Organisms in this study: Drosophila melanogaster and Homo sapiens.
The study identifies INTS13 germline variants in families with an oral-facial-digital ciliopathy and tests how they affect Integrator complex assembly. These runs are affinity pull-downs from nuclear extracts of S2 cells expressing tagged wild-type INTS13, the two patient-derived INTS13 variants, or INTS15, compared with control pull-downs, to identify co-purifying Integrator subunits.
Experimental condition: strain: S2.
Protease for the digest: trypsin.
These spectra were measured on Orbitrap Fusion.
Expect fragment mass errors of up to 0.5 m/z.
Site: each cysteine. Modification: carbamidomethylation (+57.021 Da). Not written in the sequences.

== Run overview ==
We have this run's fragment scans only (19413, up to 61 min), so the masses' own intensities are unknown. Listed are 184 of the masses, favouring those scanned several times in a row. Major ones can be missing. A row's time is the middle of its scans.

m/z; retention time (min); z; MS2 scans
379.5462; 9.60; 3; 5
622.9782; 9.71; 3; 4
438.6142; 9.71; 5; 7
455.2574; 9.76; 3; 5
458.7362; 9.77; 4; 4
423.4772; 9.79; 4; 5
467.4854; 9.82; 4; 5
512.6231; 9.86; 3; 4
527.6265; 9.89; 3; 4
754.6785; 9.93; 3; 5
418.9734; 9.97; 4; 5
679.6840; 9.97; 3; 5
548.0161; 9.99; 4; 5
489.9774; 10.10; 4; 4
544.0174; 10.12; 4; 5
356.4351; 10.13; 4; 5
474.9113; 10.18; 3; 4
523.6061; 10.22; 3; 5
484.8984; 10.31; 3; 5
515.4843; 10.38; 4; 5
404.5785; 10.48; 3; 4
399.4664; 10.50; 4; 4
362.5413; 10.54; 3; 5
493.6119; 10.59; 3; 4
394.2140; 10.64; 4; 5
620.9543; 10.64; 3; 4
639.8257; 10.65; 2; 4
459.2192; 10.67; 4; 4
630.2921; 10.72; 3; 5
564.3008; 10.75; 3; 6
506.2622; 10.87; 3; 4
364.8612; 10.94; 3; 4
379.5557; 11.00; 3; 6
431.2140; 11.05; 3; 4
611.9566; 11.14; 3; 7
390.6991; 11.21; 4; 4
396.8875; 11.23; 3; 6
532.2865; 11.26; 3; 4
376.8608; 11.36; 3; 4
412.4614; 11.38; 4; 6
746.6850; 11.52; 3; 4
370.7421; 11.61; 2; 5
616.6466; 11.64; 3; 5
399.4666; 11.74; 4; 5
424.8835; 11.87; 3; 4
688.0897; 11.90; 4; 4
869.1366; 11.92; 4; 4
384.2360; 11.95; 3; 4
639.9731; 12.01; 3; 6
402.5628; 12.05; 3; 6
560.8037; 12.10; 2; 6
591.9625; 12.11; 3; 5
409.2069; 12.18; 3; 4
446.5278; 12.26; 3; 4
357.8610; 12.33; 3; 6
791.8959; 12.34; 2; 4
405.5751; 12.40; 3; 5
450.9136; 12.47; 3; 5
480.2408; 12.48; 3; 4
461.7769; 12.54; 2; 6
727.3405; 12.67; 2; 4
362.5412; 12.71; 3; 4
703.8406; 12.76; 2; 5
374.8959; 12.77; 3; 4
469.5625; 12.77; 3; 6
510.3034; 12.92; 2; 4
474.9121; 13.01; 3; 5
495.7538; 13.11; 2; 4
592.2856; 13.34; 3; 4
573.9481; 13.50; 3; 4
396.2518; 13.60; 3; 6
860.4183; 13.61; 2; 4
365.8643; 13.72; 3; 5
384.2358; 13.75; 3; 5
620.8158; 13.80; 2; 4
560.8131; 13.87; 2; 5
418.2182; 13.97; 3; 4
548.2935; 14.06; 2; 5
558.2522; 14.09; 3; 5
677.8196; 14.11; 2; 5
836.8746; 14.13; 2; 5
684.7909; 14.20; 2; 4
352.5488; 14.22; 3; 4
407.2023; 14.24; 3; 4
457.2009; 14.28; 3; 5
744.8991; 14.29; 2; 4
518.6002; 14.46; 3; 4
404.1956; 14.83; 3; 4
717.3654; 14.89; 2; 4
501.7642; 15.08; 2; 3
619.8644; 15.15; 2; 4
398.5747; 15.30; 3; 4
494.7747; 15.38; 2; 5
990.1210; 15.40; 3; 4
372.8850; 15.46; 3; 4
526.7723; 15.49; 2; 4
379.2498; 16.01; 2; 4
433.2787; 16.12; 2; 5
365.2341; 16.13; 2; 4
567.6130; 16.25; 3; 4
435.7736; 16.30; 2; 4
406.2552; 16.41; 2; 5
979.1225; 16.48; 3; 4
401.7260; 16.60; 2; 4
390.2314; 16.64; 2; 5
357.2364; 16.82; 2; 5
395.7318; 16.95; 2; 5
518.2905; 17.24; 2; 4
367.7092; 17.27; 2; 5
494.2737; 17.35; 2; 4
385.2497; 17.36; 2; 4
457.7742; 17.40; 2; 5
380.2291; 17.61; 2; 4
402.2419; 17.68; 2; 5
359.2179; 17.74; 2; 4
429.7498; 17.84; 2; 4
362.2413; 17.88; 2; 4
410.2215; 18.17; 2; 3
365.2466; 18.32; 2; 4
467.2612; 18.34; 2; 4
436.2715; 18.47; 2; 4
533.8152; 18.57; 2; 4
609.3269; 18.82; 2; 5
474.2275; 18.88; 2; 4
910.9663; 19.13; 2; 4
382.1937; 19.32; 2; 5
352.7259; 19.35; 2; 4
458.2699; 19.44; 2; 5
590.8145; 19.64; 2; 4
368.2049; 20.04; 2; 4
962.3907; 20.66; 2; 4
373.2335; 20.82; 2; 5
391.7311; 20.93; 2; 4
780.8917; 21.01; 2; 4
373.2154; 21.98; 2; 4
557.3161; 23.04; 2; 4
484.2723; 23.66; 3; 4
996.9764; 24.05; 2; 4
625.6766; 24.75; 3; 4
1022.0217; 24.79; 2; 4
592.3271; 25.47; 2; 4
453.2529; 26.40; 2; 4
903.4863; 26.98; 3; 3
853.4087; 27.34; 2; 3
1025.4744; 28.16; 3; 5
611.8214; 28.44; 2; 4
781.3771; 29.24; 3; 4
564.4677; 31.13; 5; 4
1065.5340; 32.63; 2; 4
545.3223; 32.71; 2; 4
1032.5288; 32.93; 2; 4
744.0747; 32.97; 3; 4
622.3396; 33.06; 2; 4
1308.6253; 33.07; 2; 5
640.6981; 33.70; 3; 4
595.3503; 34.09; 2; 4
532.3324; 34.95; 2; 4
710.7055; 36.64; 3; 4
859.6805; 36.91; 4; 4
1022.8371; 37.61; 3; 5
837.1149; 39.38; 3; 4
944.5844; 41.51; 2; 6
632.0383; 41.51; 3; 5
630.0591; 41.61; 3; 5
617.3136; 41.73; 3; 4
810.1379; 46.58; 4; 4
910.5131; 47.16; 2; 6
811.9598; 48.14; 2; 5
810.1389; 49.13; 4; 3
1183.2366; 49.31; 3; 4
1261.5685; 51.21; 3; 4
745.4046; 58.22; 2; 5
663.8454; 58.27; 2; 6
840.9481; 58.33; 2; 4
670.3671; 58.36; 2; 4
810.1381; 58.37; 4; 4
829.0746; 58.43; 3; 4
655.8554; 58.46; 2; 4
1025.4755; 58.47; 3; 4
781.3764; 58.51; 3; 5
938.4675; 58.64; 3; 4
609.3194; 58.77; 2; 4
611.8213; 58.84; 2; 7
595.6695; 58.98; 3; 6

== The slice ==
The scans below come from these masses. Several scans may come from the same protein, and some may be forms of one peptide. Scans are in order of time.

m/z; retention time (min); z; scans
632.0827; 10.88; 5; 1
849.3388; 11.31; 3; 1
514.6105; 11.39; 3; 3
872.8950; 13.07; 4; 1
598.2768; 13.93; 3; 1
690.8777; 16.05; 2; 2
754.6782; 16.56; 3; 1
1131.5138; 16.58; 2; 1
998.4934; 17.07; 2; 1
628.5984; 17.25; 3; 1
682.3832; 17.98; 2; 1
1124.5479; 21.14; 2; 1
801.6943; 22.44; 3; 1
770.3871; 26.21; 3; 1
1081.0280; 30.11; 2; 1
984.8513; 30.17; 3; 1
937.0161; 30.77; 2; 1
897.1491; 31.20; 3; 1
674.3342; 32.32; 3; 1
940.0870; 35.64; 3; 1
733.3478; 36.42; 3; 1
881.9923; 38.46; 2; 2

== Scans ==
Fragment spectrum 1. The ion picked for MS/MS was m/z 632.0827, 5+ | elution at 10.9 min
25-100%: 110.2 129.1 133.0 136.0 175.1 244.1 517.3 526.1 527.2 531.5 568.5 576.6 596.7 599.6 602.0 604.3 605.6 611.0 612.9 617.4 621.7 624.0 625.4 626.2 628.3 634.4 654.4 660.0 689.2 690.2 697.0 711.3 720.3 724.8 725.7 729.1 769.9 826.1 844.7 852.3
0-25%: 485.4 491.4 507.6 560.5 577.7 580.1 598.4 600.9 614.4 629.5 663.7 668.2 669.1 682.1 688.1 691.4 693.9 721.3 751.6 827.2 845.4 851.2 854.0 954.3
Matched peaks: y1 +R 175.1, y4 +GYM 526.1, y5 +Y 689.2, y7 +QH 954.3, y9 2+ +IQ 598.4, y12 3+ +HMQ 531.5, y18 3+ 769.9, b2 +DQ 244.1, b16 3+ 654.4, p-H2O 5+ 628.3, immonium H 110.2, immonium Y 136.0, y4 13C 527.2, y5 13C 690.2
Likeliest peptide: DQQDHPQHQQHANHMQIQQHYGYMR with an M+1 precursor
Chance of being right: 0.98
Next best: nothing close
From: Max-binding protein MNT (Mnt, M9NGP0)

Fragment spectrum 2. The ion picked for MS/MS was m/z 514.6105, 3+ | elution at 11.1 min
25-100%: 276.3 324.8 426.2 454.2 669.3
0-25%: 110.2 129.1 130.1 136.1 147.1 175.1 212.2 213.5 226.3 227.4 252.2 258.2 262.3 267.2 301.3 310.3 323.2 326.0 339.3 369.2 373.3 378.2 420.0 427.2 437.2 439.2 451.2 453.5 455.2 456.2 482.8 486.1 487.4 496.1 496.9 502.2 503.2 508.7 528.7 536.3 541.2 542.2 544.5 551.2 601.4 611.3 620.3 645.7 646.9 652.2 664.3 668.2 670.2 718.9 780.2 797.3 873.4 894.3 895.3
Matched peaks: y1 +R 175.1, y3 +PP 369.2, y4 +G 426.2, y5 +N[+0.9840] 541.2, y6 +Q 669.3, y7 +Q 797.3, y8 +P 894.3, y9 2+ +P 496.1, y10 2+ +P 544.5, b2 +TR 258.2, b4 +PV 454.2, b5 +P 551.2, b5 2+ 276.3, b6 2+ +P 324.8, b7 2+ +P 373.3, b8 +Q 873.4, y6-NH3 652.2, a6 620.3, y4 13C 427.2, b4 13C 455.2, y5 13C 542.2, y6 13C 670.2, y8 13C 895.3
Likeliest peptide: TRPVPPPQQN[+0.9840]GPPR
Chance of being right: 0.99
Next best: nothing close
From: Cleavage and polyadenylation specificity factor subunit 6 (Cpsf6, Q9VSH4)

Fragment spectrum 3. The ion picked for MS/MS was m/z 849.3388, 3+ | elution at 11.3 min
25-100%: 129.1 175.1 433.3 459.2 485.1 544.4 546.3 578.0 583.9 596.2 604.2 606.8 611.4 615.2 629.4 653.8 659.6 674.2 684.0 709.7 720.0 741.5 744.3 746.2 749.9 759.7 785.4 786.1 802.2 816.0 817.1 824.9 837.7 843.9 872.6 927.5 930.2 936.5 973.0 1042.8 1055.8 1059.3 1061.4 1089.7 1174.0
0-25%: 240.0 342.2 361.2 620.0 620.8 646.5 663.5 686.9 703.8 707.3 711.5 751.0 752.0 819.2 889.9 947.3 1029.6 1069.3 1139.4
Matched peaks: y1 +R 175.1, y3 +EE 433.3, y4 +L 546.3, y5 +Q 674.2, y6 +Q 802.2, y7 +Q 930.2, y8 +E 1059.3, y15 2+ 947.3, b11 2+ 629.4, b12 2+ +D 686.9, b13 2+ +D 744.3, b15 2+ +EQ 872.6, b16 2+ +Q 936.5
Likeliest peptide: HKTGDDDDEEDDDEQQQLEER
Chance of being right: 0.98
Next best: nothing close
From: Zinc finger protein hangover (hang, Q9VXG1)

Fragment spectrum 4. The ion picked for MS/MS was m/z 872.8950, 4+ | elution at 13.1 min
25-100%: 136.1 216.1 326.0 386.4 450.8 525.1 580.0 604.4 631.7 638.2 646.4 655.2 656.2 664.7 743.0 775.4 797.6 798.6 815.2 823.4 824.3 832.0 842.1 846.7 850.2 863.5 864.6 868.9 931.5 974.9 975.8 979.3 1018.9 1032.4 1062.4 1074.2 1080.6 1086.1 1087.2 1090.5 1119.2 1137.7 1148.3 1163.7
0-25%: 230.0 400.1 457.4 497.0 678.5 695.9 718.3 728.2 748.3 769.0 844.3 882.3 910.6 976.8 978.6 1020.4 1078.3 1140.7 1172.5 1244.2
Matched peaks: y6 655.2, y8 +FE 931.5, y9 +T 1032.4, y12 2+ +DQD 695.9, y16 2+ 882.3, y18 2+ +AN 974.9, y19 2+ +S 1018.9, y21 2+ +GS 1090.5, y22 2+ +N[+0.9840] 1148.3, b2 +SQ 216.1, b7 850.2, b16 2+ 863.5, y11 2+ or y6-NH3 638.2, y20 2+ or b29 3+ 1062.4
Likeliest peptide: SQQLQHQQSEN[+0.9840]GSSANTSGQDQDTFEPRPSAK
Chance of being right: 0.85
Next best: nothing close
From: RE28271p (Dmel\CG5726, Q7JRH5)

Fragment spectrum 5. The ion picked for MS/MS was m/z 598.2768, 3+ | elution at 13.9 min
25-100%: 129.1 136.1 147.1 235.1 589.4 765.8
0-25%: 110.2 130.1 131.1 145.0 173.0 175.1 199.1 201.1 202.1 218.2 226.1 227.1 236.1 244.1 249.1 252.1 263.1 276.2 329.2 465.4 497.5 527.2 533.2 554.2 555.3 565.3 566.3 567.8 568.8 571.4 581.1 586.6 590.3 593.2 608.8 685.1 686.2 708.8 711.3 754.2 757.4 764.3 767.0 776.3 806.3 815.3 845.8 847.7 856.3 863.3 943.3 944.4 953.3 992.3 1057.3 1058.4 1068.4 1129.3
Matched peaks: y1 +K 147.1, y2 +A 218.2, y6 764.3, y7 +V 863.3, y8 +E 992.3, y9 +H 1129.3, y9 2+ 565.3, y10 2+ +S 608.8, y12 2+ +SL 708.8, y13 2+ +N 765.8, b2 +YV 263.1, y1-H2O 129.1, y2-NH3 201.1, y3-H2O 329.2, a2 235.1, immonium H 110.2, immonium Y 136.1
Likeliest peptide: YVNSLSHEVCEQEAK
Chance of being right: 0.99
Next best: nothing close
From: Max-binding protein MNT (Mnt, M9NGP0)

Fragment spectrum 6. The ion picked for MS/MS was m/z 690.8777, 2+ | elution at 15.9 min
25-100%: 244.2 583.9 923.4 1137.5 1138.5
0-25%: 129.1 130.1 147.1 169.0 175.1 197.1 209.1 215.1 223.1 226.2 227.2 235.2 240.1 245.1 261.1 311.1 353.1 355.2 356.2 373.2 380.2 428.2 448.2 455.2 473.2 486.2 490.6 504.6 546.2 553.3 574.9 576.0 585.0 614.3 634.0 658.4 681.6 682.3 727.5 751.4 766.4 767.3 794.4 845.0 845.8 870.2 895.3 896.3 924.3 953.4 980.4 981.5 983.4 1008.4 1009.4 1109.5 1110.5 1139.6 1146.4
Matched peaks: y1 +K 147.1, y2 +N 261.1, y10 1008.4, y11 +E 1137.5, b2 +DK 244.2, b3 +E 373.2, b7 794.4, y1-H2O 129.1, b2-H2O 226.2, b3-H2O 355.2, a4 473.2, p-H2O 2+ 681.6, y10 13C 1009.4, y11 13C 1138.5
Likeliest peptide: DKEQPPVGAVVNK
Chance of being right: 0.75
Next best: nothing close
From: Uncharacterized protein (Dmel\CG4465, Q9VDS2), if the peptide is right

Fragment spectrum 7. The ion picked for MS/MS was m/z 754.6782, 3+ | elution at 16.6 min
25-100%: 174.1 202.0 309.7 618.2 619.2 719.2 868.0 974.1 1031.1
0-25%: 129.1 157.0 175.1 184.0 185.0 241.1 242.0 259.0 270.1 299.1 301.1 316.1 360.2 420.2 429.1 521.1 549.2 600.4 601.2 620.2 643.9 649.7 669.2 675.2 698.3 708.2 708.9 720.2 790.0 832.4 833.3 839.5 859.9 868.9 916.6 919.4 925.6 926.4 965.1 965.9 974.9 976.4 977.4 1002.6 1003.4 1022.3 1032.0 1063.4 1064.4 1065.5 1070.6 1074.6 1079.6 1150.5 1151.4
Matched peaks: y3 +MNR 420.2, y4 +T 521.1, y5 +P 618.2, y5 2+ 309.7, y6 +T 719.2, y6 2+ 360.2, y7 +L 832.4, y8 +S 919.4, y9 +G 976.4, y10 +S 1063.4, y11 +S 1150.5, y13 2+ +HQ 708.2, y14 2+ +Y 790.0, y15 2+ +V 839.5, y16 2+ +G 868.0, y17 2+ +N[+0.9840] 925.6, y18 2+ +P 974.1, y18 3+ 649.7, y19 2+ +G 1002.6, y20 2+ +G 1031.1, y21 2+ +S 1074.6, b2 +NS 202.0, b3 +G 259.0, b4 +G 316.1, b13 2+ 643.9, y1-H2O 157.0, y5-NH3 601.2, y18-H2O 2+ 965.1, b2-H2O 184.0, b3-H2O 241.1, b3-NH3 242.0, b4-NH3 299.1, a2 174.1, y5 13C 619.2, y6 13C 720.2, y7 13C 833.3, y9 13C 977.4, y10 13C 1064.4, y11 13C 1151.4
Likeliest peptide: NSGGPN[+0.9840]GVYHQSSGSLTPTMNR
Chance of being right: 0.95
Next best: nothing close
From: Cleavage and polyadenylation specificity factor subunit 6 (Cpsf6, Q9VSH4)

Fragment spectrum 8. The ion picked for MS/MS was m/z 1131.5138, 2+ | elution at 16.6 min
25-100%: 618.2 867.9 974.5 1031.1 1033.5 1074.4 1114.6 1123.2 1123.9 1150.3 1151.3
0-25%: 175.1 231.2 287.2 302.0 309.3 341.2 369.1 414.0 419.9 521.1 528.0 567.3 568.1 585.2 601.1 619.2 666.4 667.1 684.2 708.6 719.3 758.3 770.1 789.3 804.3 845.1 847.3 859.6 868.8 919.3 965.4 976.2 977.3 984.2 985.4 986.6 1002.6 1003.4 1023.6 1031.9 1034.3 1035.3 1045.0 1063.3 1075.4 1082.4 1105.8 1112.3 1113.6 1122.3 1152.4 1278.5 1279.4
The same neutral mass as scan 7, at another charge and at about the same time. Recurring here: that scan's y8, y9, y10, y11, y16 2+, y19 2+, y20 2+ and y21 2+.
Matched peaks: y1 +R 175.1, y3 +MN 419.9, y4 +T 521.1, y5 +P 618.2, y6 +T 719.3, y8 +SL 919.3, y9 +G 976.2, y10 +S 1063.3, y11 +S 1150.3, y12 +Q 1278.5, y16 2+ 867.9, y19 2+ +GPN[+0.9840] 1002.6, y20 2+ +G 1031.1, y21 2+ +S 1074.4, b6 528.0, b7 +G 585.2, b8 +V 684.2, b9 +Y 847.3, b10 +H 984.2, b11 +Q 1112.3, y5-NH3 601.1, b7-NH3 568.1, b8-NH3 667.1, p-H2O 2+ 1122.3, p-NH3 2+ 1123.2, y5 13C 619.2, y9 13C 977.3
Likeliest peptide: NSGGPN[+0.9840]GVYHQSSGSLTPTMNR
Chance of being right: 0.95
Next best: nothing close
From: Cleavage and polyadenylation specificity factor subunit 6 (Cpsf6, Q9VSH4)

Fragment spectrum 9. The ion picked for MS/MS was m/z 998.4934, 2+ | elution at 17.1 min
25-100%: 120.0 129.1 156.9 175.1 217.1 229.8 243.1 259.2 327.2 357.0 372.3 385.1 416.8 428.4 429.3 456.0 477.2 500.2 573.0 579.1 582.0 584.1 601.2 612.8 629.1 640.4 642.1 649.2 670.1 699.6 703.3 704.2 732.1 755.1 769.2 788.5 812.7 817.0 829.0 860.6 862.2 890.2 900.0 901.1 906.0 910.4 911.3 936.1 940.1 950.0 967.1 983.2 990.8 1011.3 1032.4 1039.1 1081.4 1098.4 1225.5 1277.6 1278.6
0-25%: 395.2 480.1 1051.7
Matched peaks: y1 +R 175.1, y7 649.2, y11 1081.4, y13 +PV 1277.6, y14 2+ +K 703.3, y15 2+ +G 732.1, b2 +SE 217.1, a8 788.5, y5 or b4 477.2, y13 13C 1278.6
Likeliest peptide: SEMEGGKPVAVVYATGSSAR
Chance of being right: 0.99
Next best: nothing close
From: Transcription factor Dp (Dp, Q24318)

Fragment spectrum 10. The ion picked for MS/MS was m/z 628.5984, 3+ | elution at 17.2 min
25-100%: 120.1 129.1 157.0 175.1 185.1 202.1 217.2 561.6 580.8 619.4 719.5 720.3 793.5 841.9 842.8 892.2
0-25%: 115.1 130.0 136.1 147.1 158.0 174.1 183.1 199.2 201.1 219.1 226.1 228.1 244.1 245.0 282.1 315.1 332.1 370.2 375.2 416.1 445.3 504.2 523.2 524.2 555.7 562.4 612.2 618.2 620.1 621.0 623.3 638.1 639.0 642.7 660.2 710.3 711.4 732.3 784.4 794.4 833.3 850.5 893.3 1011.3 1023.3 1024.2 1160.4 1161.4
Matched peaks: y1 +R 175.1, y3 +TV 375.2, y4 +E 504.2, y5 +N 618.2, y6 +N 732.3, y7 +C 892.2, y8 +M 1023.3, y9 +H 1160.4, y9 2+ 580.8, y10 2+ +D 638.1, y11 2+ +Y 720.3, y12 2+ +F 793.5, y13 2+ +P 841.9, y13 3+ 561.6, b2 +SN 202.1, y1-H2O 157.0, b3-NH3 282.1, a2 174.1, immonium F 120.1, immonium Y 136.1, y7 13C 893.3, y9 13C 1161.4
Likeliest peptide: SNPFYDHMCNNETVR
Chance of being right: 0.99
Next best: nothing close
From: Mediator of RNA polymerase II transcription subunit 6 (MED6, Q8MSX2)

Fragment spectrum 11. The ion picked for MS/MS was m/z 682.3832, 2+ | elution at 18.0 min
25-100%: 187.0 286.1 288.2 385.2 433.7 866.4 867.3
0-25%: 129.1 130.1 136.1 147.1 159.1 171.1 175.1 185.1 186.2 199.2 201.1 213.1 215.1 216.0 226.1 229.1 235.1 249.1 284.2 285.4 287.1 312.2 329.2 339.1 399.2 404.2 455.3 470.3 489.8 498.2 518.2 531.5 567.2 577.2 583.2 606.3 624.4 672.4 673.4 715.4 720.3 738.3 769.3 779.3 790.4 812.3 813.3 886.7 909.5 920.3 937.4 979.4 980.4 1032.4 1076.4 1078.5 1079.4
Matched peaks: y1 +K 147.1, y2 +H 284.2, y6 672.4, y7 +P 769.3, y8 +P 866.4, y8 2+ 433.7, y9 +L 979.4, y10 +V 1078.5, b2 +DA 187.0, b3 +V 286.1, b4 +V 385.2, b5 +L 498.2, b8 +PPS 779.3, y1-H2O 129.1, b6-H2O 577.2, a2 159.1, a5 470.3, p-H2O 2+ 673.4, y8 13C 867.3, y9 13C 980.4, y10 13C 1079.4
Likeliest peptide: DAVVLPPSTSIHK
Chance of being right: 0.99
Next best: nothing close
From: HL05936p (Neos, Q7KLX0)

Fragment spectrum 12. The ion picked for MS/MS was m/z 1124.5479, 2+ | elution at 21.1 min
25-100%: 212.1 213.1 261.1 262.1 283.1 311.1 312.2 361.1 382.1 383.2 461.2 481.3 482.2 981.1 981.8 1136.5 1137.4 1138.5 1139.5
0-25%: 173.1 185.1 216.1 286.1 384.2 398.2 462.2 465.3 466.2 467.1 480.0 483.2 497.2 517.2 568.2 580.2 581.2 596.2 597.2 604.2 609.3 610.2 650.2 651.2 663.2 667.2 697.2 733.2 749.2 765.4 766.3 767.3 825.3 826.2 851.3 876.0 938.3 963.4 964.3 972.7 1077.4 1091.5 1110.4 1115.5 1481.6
Matched peaks: y2 +DK 262.1, y3 +V 361.1, y5 +GV 517.2, y6 +S 604.2, y7 +E 733.2, y9 +TE 963.4, y10 +N 1077.4, b5-H2O 497.2, b6-H2O 610.2, a2 185.1, a3 286.1, p-H2O 2+ 1115.5
Likeliest peptide: VLTNSLSNNDINTEESGVVDK
Chance of being right: 0.90
Next best: nothing close
From: Polycomb protein PHO (pho, Q8ST83)

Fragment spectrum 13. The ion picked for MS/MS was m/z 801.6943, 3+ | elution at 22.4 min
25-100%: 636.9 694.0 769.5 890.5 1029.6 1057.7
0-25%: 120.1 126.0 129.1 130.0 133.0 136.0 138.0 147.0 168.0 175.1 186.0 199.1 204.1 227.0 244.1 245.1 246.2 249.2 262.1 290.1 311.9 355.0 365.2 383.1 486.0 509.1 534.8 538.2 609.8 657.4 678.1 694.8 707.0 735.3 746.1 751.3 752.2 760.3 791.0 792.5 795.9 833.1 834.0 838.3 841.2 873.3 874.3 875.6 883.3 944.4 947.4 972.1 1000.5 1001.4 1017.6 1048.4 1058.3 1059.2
Matched peaks: y1 +R 175.1, y10 2+ 636.9, y11 2+ +N 694.0, y12 2+ +D 751.3, y13 2+ +Y 833.1, y14 2+ +D 890.5, y15 2+ +Y 972.1, y16 2+ +G 1000.5, y18 2+ +GG 1057.7, b2 +CE 290.1, a1 133.0, a2 262.1, p-H2O 3+ 795.9, immonium Y 136.0
Likeliest peptide: CEGGGYDYDNPEQYRPLLTR
Chance of being right: 0.90
Next best: nothing close
From: Zinc finger protein hangover (hang, Q9VXG1)

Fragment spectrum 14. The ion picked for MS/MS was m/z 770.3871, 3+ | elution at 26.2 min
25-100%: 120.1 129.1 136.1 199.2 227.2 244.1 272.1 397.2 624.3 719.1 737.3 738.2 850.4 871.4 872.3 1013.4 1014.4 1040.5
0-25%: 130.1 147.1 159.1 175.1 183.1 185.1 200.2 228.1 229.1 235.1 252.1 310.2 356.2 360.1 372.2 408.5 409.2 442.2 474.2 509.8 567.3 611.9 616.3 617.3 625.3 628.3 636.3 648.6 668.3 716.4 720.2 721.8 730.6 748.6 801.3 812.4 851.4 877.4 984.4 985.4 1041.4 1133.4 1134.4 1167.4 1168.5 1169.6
Matched peaks: y1 +K 147.1, y2 +Y 310.2, y3 +V 409.2, y5 +GT 567.3, y6 +G 624.3, y8 +II 850.4, y9 +Y 1013.4, b2 +HN 252.1, b3 2+ +P 175.1, b6 +SEA 636.3, b9 2+ +TPI 474.2, b10 2+ +A 509.8, b11 +D 1133.4, b12 2+ +Y 648.6, b13 2+ +Y 730.6, y1-H2O 129.1, b7-H2O 719.1, y7 or b7 737.3, immonium Y 136.1, y6 13C 625.3, b7-H2O 13C 720.2, y8 13C 851.4, b11 13C 1134.4
Likeliest peptide: HNPSEATPIADYYIIGGTVYK
Chance of being right: 0.99
Next best: nothing close
From: Mediator of RNA polymerase II transcription subunit 6 (MED6, Q8MSX2)

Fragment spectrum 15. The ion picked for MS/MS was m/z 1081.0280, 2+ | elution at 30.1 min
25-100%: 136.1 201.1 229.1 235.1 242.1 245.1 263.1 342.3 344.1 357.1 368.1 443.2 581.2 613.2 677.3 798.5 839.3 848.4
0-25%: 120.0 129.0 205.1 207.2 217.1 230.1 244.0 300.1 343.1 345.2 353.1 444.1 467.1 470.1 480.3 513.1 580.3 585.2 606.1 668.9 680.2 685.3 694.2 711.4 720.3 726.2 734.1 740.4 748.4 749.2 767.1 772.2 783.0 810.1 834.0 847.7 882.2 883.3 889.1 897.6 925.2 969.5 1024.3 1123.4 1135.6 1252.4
Matched peaks: y2 +AD 205.1, y3 +Y 368.1, y4 +V 467.1, y10 2+ 581.2, b2 +VE 229.1, b3 +L 342.3, b4 +Q 470.1, b5 +D 585.2, b11 1252.4, a2 201.1, immonium F 120.0, immonium Y 136.1
Likeliest peptide: VELQDSVTENHVPFVVYAD
Chance of being right: 0.99
Next best: nothing close
From: Polycomb protein PHO (pho, Q8ST83)

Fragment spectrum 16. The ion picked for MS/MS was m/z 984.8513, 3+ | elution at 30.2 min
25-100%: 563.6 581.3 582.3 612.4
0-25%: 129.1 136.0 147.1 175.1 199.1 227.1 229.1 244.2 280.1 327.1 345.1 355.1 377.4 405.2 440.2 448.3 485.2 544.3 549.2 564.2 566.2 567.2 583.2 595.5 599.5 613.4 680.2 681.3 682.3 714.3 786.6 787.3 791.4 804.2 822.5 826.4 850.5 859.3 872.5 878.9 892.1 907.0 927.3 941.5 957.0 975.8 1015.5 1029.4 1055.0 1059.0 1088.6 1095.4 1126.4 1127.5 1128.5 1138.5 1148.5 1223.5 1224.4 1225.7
Matched peaks: y1 +R 175.1, y7 804.2, y10 +PAG 1029.4, y11 +P 1126.4, y11 2+ 563.6, y12 +P 1223.5, y12 2+ 612.4, y20 2+ 1088.6, b5 567.2, b6 +I 680.2, y2-NH3 229.1, y7-NH3 787.3, b3-H2O 355.1, b5-H2O 549.2, a3 or y6 2+ 345.1, y12 13C 1224.4
Likeliest peptide: KFPPPIPPMLQNLQQPPPAGDDLNTAR
Chance of being right: 0.90
Next best: nothing close
From: Mediator of RNA polymerase II transcription subunit 6 (MED6, Q8MSX2)

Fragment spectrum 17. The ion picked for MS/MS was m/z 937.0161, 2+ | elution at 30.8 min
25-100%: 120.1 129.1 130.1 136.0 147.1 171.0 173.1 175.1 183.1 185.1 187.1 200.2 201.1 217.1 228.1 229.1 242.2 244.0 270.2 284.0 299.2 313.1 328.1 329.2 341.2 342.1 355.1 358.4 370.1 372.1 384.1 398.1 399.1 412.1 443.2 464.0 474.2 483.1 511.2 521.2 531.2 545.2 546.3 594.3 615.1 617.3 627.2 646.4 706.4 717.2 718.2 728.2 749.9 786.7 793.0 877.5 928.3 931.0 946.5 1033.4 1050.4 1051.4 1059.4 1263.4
Matched peaks: y1 +R 175.1, y10 1050.4, y13 +GGV 1263.4, b2 +AV 171.0, b3 +A 242.2, b4 +I 355.1, b6 +VG 511.2, y10 13C 1051.4
Likeliest peptide: AVAIVGVGGVGSVTADMLTR
Chance of being right: 0.90
Next best: nothing close
From: Ubiquitin-like modifier-activating enzyme 5 (Uba5, Q9VYY3)

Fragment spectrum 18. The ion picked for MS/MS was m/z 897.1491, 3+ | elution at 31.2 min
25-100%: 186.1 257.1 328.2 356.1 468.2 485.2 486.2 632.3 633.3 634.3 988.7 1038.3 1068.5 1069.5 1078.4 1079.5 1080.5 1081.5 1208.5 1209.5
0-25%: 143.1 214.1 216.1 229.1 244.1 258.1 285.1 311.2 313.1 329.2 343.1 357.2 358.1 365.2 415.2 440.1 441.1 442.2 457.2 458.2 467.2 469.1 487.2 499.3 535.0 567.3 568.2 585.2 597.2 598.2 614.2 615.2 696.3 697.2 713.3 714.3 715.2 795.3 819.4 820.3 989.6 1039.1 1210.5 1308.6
Matched peaks: y4 499.3, y6 2+ +IV 356.1, y9 +PFI 1068.5, y9 2+ 535.0, y18 2+ 988.7, y19 2+ +V 1038.3, b2 +NE 244.1, b6 615.2, b7 +V 714.3, b3-H2O 313.1, b4-H2O 441.1, b6-H2O 597.2, b7-H2O 696.3, b7-NH3 697.2, a2 216.1, y5 or b6-NH3 598.2, b7 13C 715.2, y9 13C 1069.5
Likeliest peptide: NESQGVVPSPNASIQLPFIIVNTHK
Chance of being right: 0.90
Next best: nothing close
From: Transcription factor Dp (Dp, Q24318)

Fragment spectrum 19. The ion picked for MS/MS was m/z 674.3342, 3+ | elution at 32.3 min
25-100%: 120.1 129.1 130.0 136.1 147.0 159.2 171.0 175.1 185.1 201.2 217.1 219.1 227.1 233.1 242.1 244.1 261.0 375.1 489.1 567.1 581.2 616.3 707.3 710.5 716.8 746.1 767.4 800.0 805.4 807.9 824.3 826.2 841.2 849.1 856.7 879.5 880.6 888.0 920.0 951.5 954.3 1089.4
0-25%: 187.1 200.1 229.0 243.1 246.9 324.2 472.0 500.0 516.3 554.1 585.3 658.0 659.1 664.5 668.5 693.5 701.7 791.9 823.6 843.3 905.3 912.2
Matched peaks: y1 +K 147.0, y6 805.4, y9 +GQV 1089.4, y10 2+ +A 581.2, y11 2+ +A 616.3, y13 2+ +ST 710.5, y15 2+ +NL 824.3, y16 2+ +Q 888.0, b2 +DM 246.9, b3 +Q 375.1, b4 +N 489.1, b15 2+ 807.9, y1-H2O 129.1, y2-H2O 242.1, b2-H2O 229.0, b4-NH3 472.0, b8-H2O 843.3, a2 219.1, p-H2O 3+ 668.5, immonium F 120.1
Likeliest peptide: DMQNLSTAAGQVFHNFLK
Chance of being right: 0.99
Next best: nothing close
From: Vacuolar protein sorting-associated protein 53 homolog (Vps53, Q9VQY8)

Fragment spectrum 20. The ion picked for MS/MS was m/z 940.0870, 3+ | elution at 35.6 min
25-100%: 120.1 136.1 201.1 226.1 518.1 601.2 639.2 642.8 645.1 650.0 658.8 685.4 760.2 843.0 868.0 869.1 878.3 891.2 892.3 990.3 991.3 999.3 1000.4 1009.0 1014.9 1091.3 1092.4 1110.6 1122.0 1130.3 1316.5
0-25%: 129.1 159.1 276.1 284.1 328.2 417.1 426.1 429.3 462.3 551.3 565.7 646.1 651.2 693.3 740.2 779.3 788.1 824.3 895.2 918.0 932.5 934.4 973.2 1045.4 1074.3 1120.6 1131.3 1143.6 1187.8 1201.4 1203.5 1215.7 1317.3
Matched peaks: y4 645.1, y5 +D 760.2, y6 +M 891.2, y7 +V 990.3, y8 +T 1091.3, y10 +PQ 1316.5, y10 2+ 658.8, b2 +LS 201.1, b5 +WHD 639.2, b6 +T 740.2, b8 +QM 999.3, b9 +M 1130.3, b9 2+ 565.7, b10 +A 1201.4, b10 2+ 601.2, y8-NH3 1074.3, y11-H2O 2+ 693.3, b11-H2O 2+ 642.8, immonium F 120.1, immonium Y 136.1, immonium W 159.1, y4 13C 646.1, b8 13C 1000.4, y8 13C 1092.4, b9 13C 1131.3, y10 13C 1317.3
Likeliest peptide: LSWHDTQMMATLSPQTVMDYFCR
Chance of being right: 0.99
Next best: nothing close
From: Mediator of RNA polymerase II transcription subunit 6 (MED6, Q8MSX2)

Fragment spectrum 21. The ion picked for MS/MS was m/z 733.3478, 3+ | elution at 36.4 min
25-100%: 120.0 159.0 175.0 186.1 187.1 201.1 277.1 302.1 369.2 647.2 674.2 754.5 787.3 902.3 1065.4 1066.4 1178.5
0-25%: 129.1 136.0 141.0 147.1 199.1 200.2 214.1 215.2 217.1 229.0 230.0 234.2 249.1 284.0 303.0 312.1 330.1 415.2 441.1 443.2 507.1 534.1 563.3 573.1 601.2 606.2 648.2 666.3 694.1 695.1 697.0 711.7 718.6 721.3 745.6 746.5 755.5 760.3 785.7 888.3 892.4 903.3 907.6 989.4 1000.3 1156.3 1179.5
Matched peaks: y1 +R 175.0, y2 +H 312.1, y4 +NF 573.1, y5 +T 674.2, y6 +L 787.3, y7 +D 902.3, y8 +Y 1065.4, y9 +L 1178.5, y12 2+ +PTM 754.5, y14 2+ +FE 892.4, y17 3+ +ADL 695.1, b2 +DA 187.1, b3 +D 302.1, b4 +L 415.2, b3-H2O 284.0, a2 159.0, a5 534.1, a7 760.3, immonium F 120.0, immonium Y 136.0, y7 13C 903.3, y8 13C 1066.4, y9 13C 1179.5
Likeliest peptide: DADLFEPTMLYDLTNFHR
Chance of being right: 0.99
Next best: nothing close
From: Protein vav (Vav, Q9NHV9)

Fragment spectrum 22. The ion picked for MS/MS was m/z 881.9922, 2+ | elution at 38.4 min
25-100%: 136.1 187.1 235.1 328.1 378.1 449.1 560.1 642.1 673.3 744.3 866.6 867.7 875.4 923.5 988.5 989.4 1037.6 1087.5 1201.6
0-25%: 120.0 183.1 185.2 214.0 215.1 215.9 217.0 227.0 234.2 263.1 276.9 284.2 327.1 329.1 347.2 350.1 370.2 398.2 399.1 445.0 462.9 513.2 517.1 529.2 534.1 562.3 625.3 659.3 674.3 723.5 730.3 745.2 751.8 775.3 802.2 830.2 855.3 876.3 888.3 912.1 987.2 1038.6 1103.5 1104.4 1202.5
Matched peaks: y2 +SK 234.2, y3 +I 347.2, y5 +NV 560.1, y6 +I 673.3, y7 +A 744.3, y8 +M 875.4, y9 +L 988.5, y10 +V 1087.5, y11 +N 1201.6, b2 +VY 263.1, b3 +D 378.1, b4 +A 449.1, b5 +L 562.3, b7 +NV 775.3, b8 +L 888.3, y2-NH3 217.0, b6-NH3 659.3, a2 235.1, a3 350.1, immonium Y 136.1, y6 13C 674.3, y7 13C 745.2, y8 13C 876.3, y9 13C 989.4, y11 13C 1202.5
Likeliest peptide: VYDALNVLMAINVISK
Chance of being right: 0.99
Next best: nothing close
From: Transcription factor Dp (Dp, Q24318)

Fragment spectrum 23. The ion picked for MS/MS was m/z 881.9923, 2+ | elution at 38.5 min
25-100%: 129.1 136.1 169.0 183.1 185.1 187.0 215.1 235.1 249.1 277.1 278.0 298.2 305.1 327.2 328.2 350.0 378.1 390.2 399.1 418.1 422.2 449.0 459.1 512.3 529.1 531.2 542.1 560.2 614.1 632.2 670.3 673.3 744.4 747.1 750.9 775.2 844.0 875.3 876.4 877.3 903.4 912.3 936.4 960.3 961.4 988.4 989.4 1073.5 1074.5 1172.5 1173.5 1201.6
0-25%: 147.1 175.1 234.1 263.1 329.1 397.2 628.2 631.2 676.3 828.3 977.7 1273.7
The same precursor as scan 22 and at about the same time. Shared peaks include that scan's b7, y2, y5, y6, y7, y8, y9 and y11.
Matched peaks: y1 +K 147.1, y2 +S 234.1, y5 +NVI 560.2, y6 +I 673.3, y7 +A 744.4, y8 +M 875.3, y9 +L 988.4, y11 +NV 1201.6, y14 2+ +DAL 750.9, b2 +VY 263.1, b3 +D 378.1, b4 +A 449.0, b6 +LN 676.3, b7 +V 775.2, y1-H2O 129.1, y5-H2O 542.1, b10-NH3 1073.5, a2 235.1, a3 350.0, immonium Y 136.1, y9 13C 989.4, b10-NH3 13C 1074.5
Likeliest peptide: VYDALNVLMAINVISK
Chance of being right: 0.99
Next best: nothing close
From: Transcription factor Dp (Dp, Q24318)

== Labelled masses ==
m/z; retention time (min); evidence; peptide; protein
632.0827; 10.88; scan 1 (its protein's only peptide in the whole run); DQQDHPQHQQHANHMQIQQHYGYMR with an M+1 precursor; Mnt (rests on one peptide)
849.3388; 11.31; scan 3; HKTGDDDDEEDDDEQQQLEER; hang
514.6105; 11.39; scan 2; TRPVPPPQQN[+0.9840]GPPR; Cpsf6
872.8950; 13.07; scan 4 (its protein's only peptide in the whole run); SQQLQHQQSEN[+0.9840]GSSANTSGQDQDTFEPRPSAK; RE28271p (Q7JRH5) (rests on one peptide)
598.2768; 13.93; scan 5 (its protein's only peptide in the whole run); YVNSLSHEVCEQEAK; Mnt (rests on one peptide)
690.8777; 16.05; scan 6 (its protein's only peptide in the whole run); DKEQPPVGAVVNK (uncertain); Uncharacterized protein (Q9VDS2), if the peptide is right (rests on one peptide)
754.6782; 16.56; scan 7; NSGGPN[+0.9840]GVYHQSSGSLTPTMNR; Cpsf6
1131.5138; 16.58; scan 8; NSGGPN[+0.9840]GVYHQSSGSLTPTMNR; Cpsf6
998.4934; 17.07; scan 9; SEMEGGKPVAVVYATGSSAR; Dp
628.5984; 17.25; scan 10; SNPFYDHMCNNETVR; MED6
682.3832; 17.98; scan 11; DAVVLPPSTSIHK; Neos
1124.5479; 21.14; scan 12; VLTNSLSNNDINTEESGVVDK; pho
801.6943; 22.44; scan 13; CEGGGYDYDNPEQYRPLLTR; hang
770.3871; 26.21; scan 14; HNPSEATPIADYYIIGGTVYK; MED6
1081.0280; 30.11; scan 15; VELQDSVTENHVPFVVYAD; pho
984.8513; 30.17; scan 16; KFPPPIPPMLQNLQQPPPAGDDLNTAR; MED6
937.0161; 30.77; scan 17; AVAIVGVGGVGSVTADMLTR; Uba5
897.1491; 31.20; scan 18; NESQGVVPSPNASIQLPFIIVNTHK; Dp
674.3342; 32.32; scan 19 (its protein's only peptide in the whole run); DMQNLSTAAGQVFHNFLK; Vps53 (rests on one peptide)
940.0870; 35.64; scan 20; LSWHDTQMMATLSPQTVMDYFCR; MED6
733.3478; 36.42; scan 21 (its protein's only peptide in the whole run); DADLFEPTMLYDLTNFHR; Vav (rests on one peptide)
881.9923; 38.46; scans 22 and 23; VYDALNVLMAINVISK; Dp

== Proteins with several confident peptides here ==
- Scans 1 and 5: 2 peptides of Max-binding protein MNT (Mnt, M9NGP0). These scans cover residues 361-385 and 504-518 of its 790 residues.
- Scans 2, 7 and 8: 2 peptides of Cleavage and polyadenylation specificity factor subunit 6 (Cpsf6, Q9VSH4). These scans cover residues 70-91 and 185-198 of its 652 residues.
- Scans 3 and 13: 2 peptides of Zinc finger protein hangover (hang, Q9VXG1). These scans cover residues 409-428 and 1267-1287 of its 1959 residues.
- Scans 9, 18, 22 and 23: 3 peptides of Transcription factor Dp (Dp, Q24318). These scans cover residues 36-55, 219-234 and 293-317 of its 445 residues.
- Scans 10, 14, 16 and 20: 4 peptides of Mediator of RNA polymerase II transcription subunit 6 (MED6, Q8MSX2). These scans cover residues 13-35, 37-51, 87-107 and 193-219 of its 249 residues.
- Scans 12 and 15: 2 peptides of Polycomb protein PHO (pho, Q8ST83). These scans cover residues 107-127 and 502-520 of its 520 residues.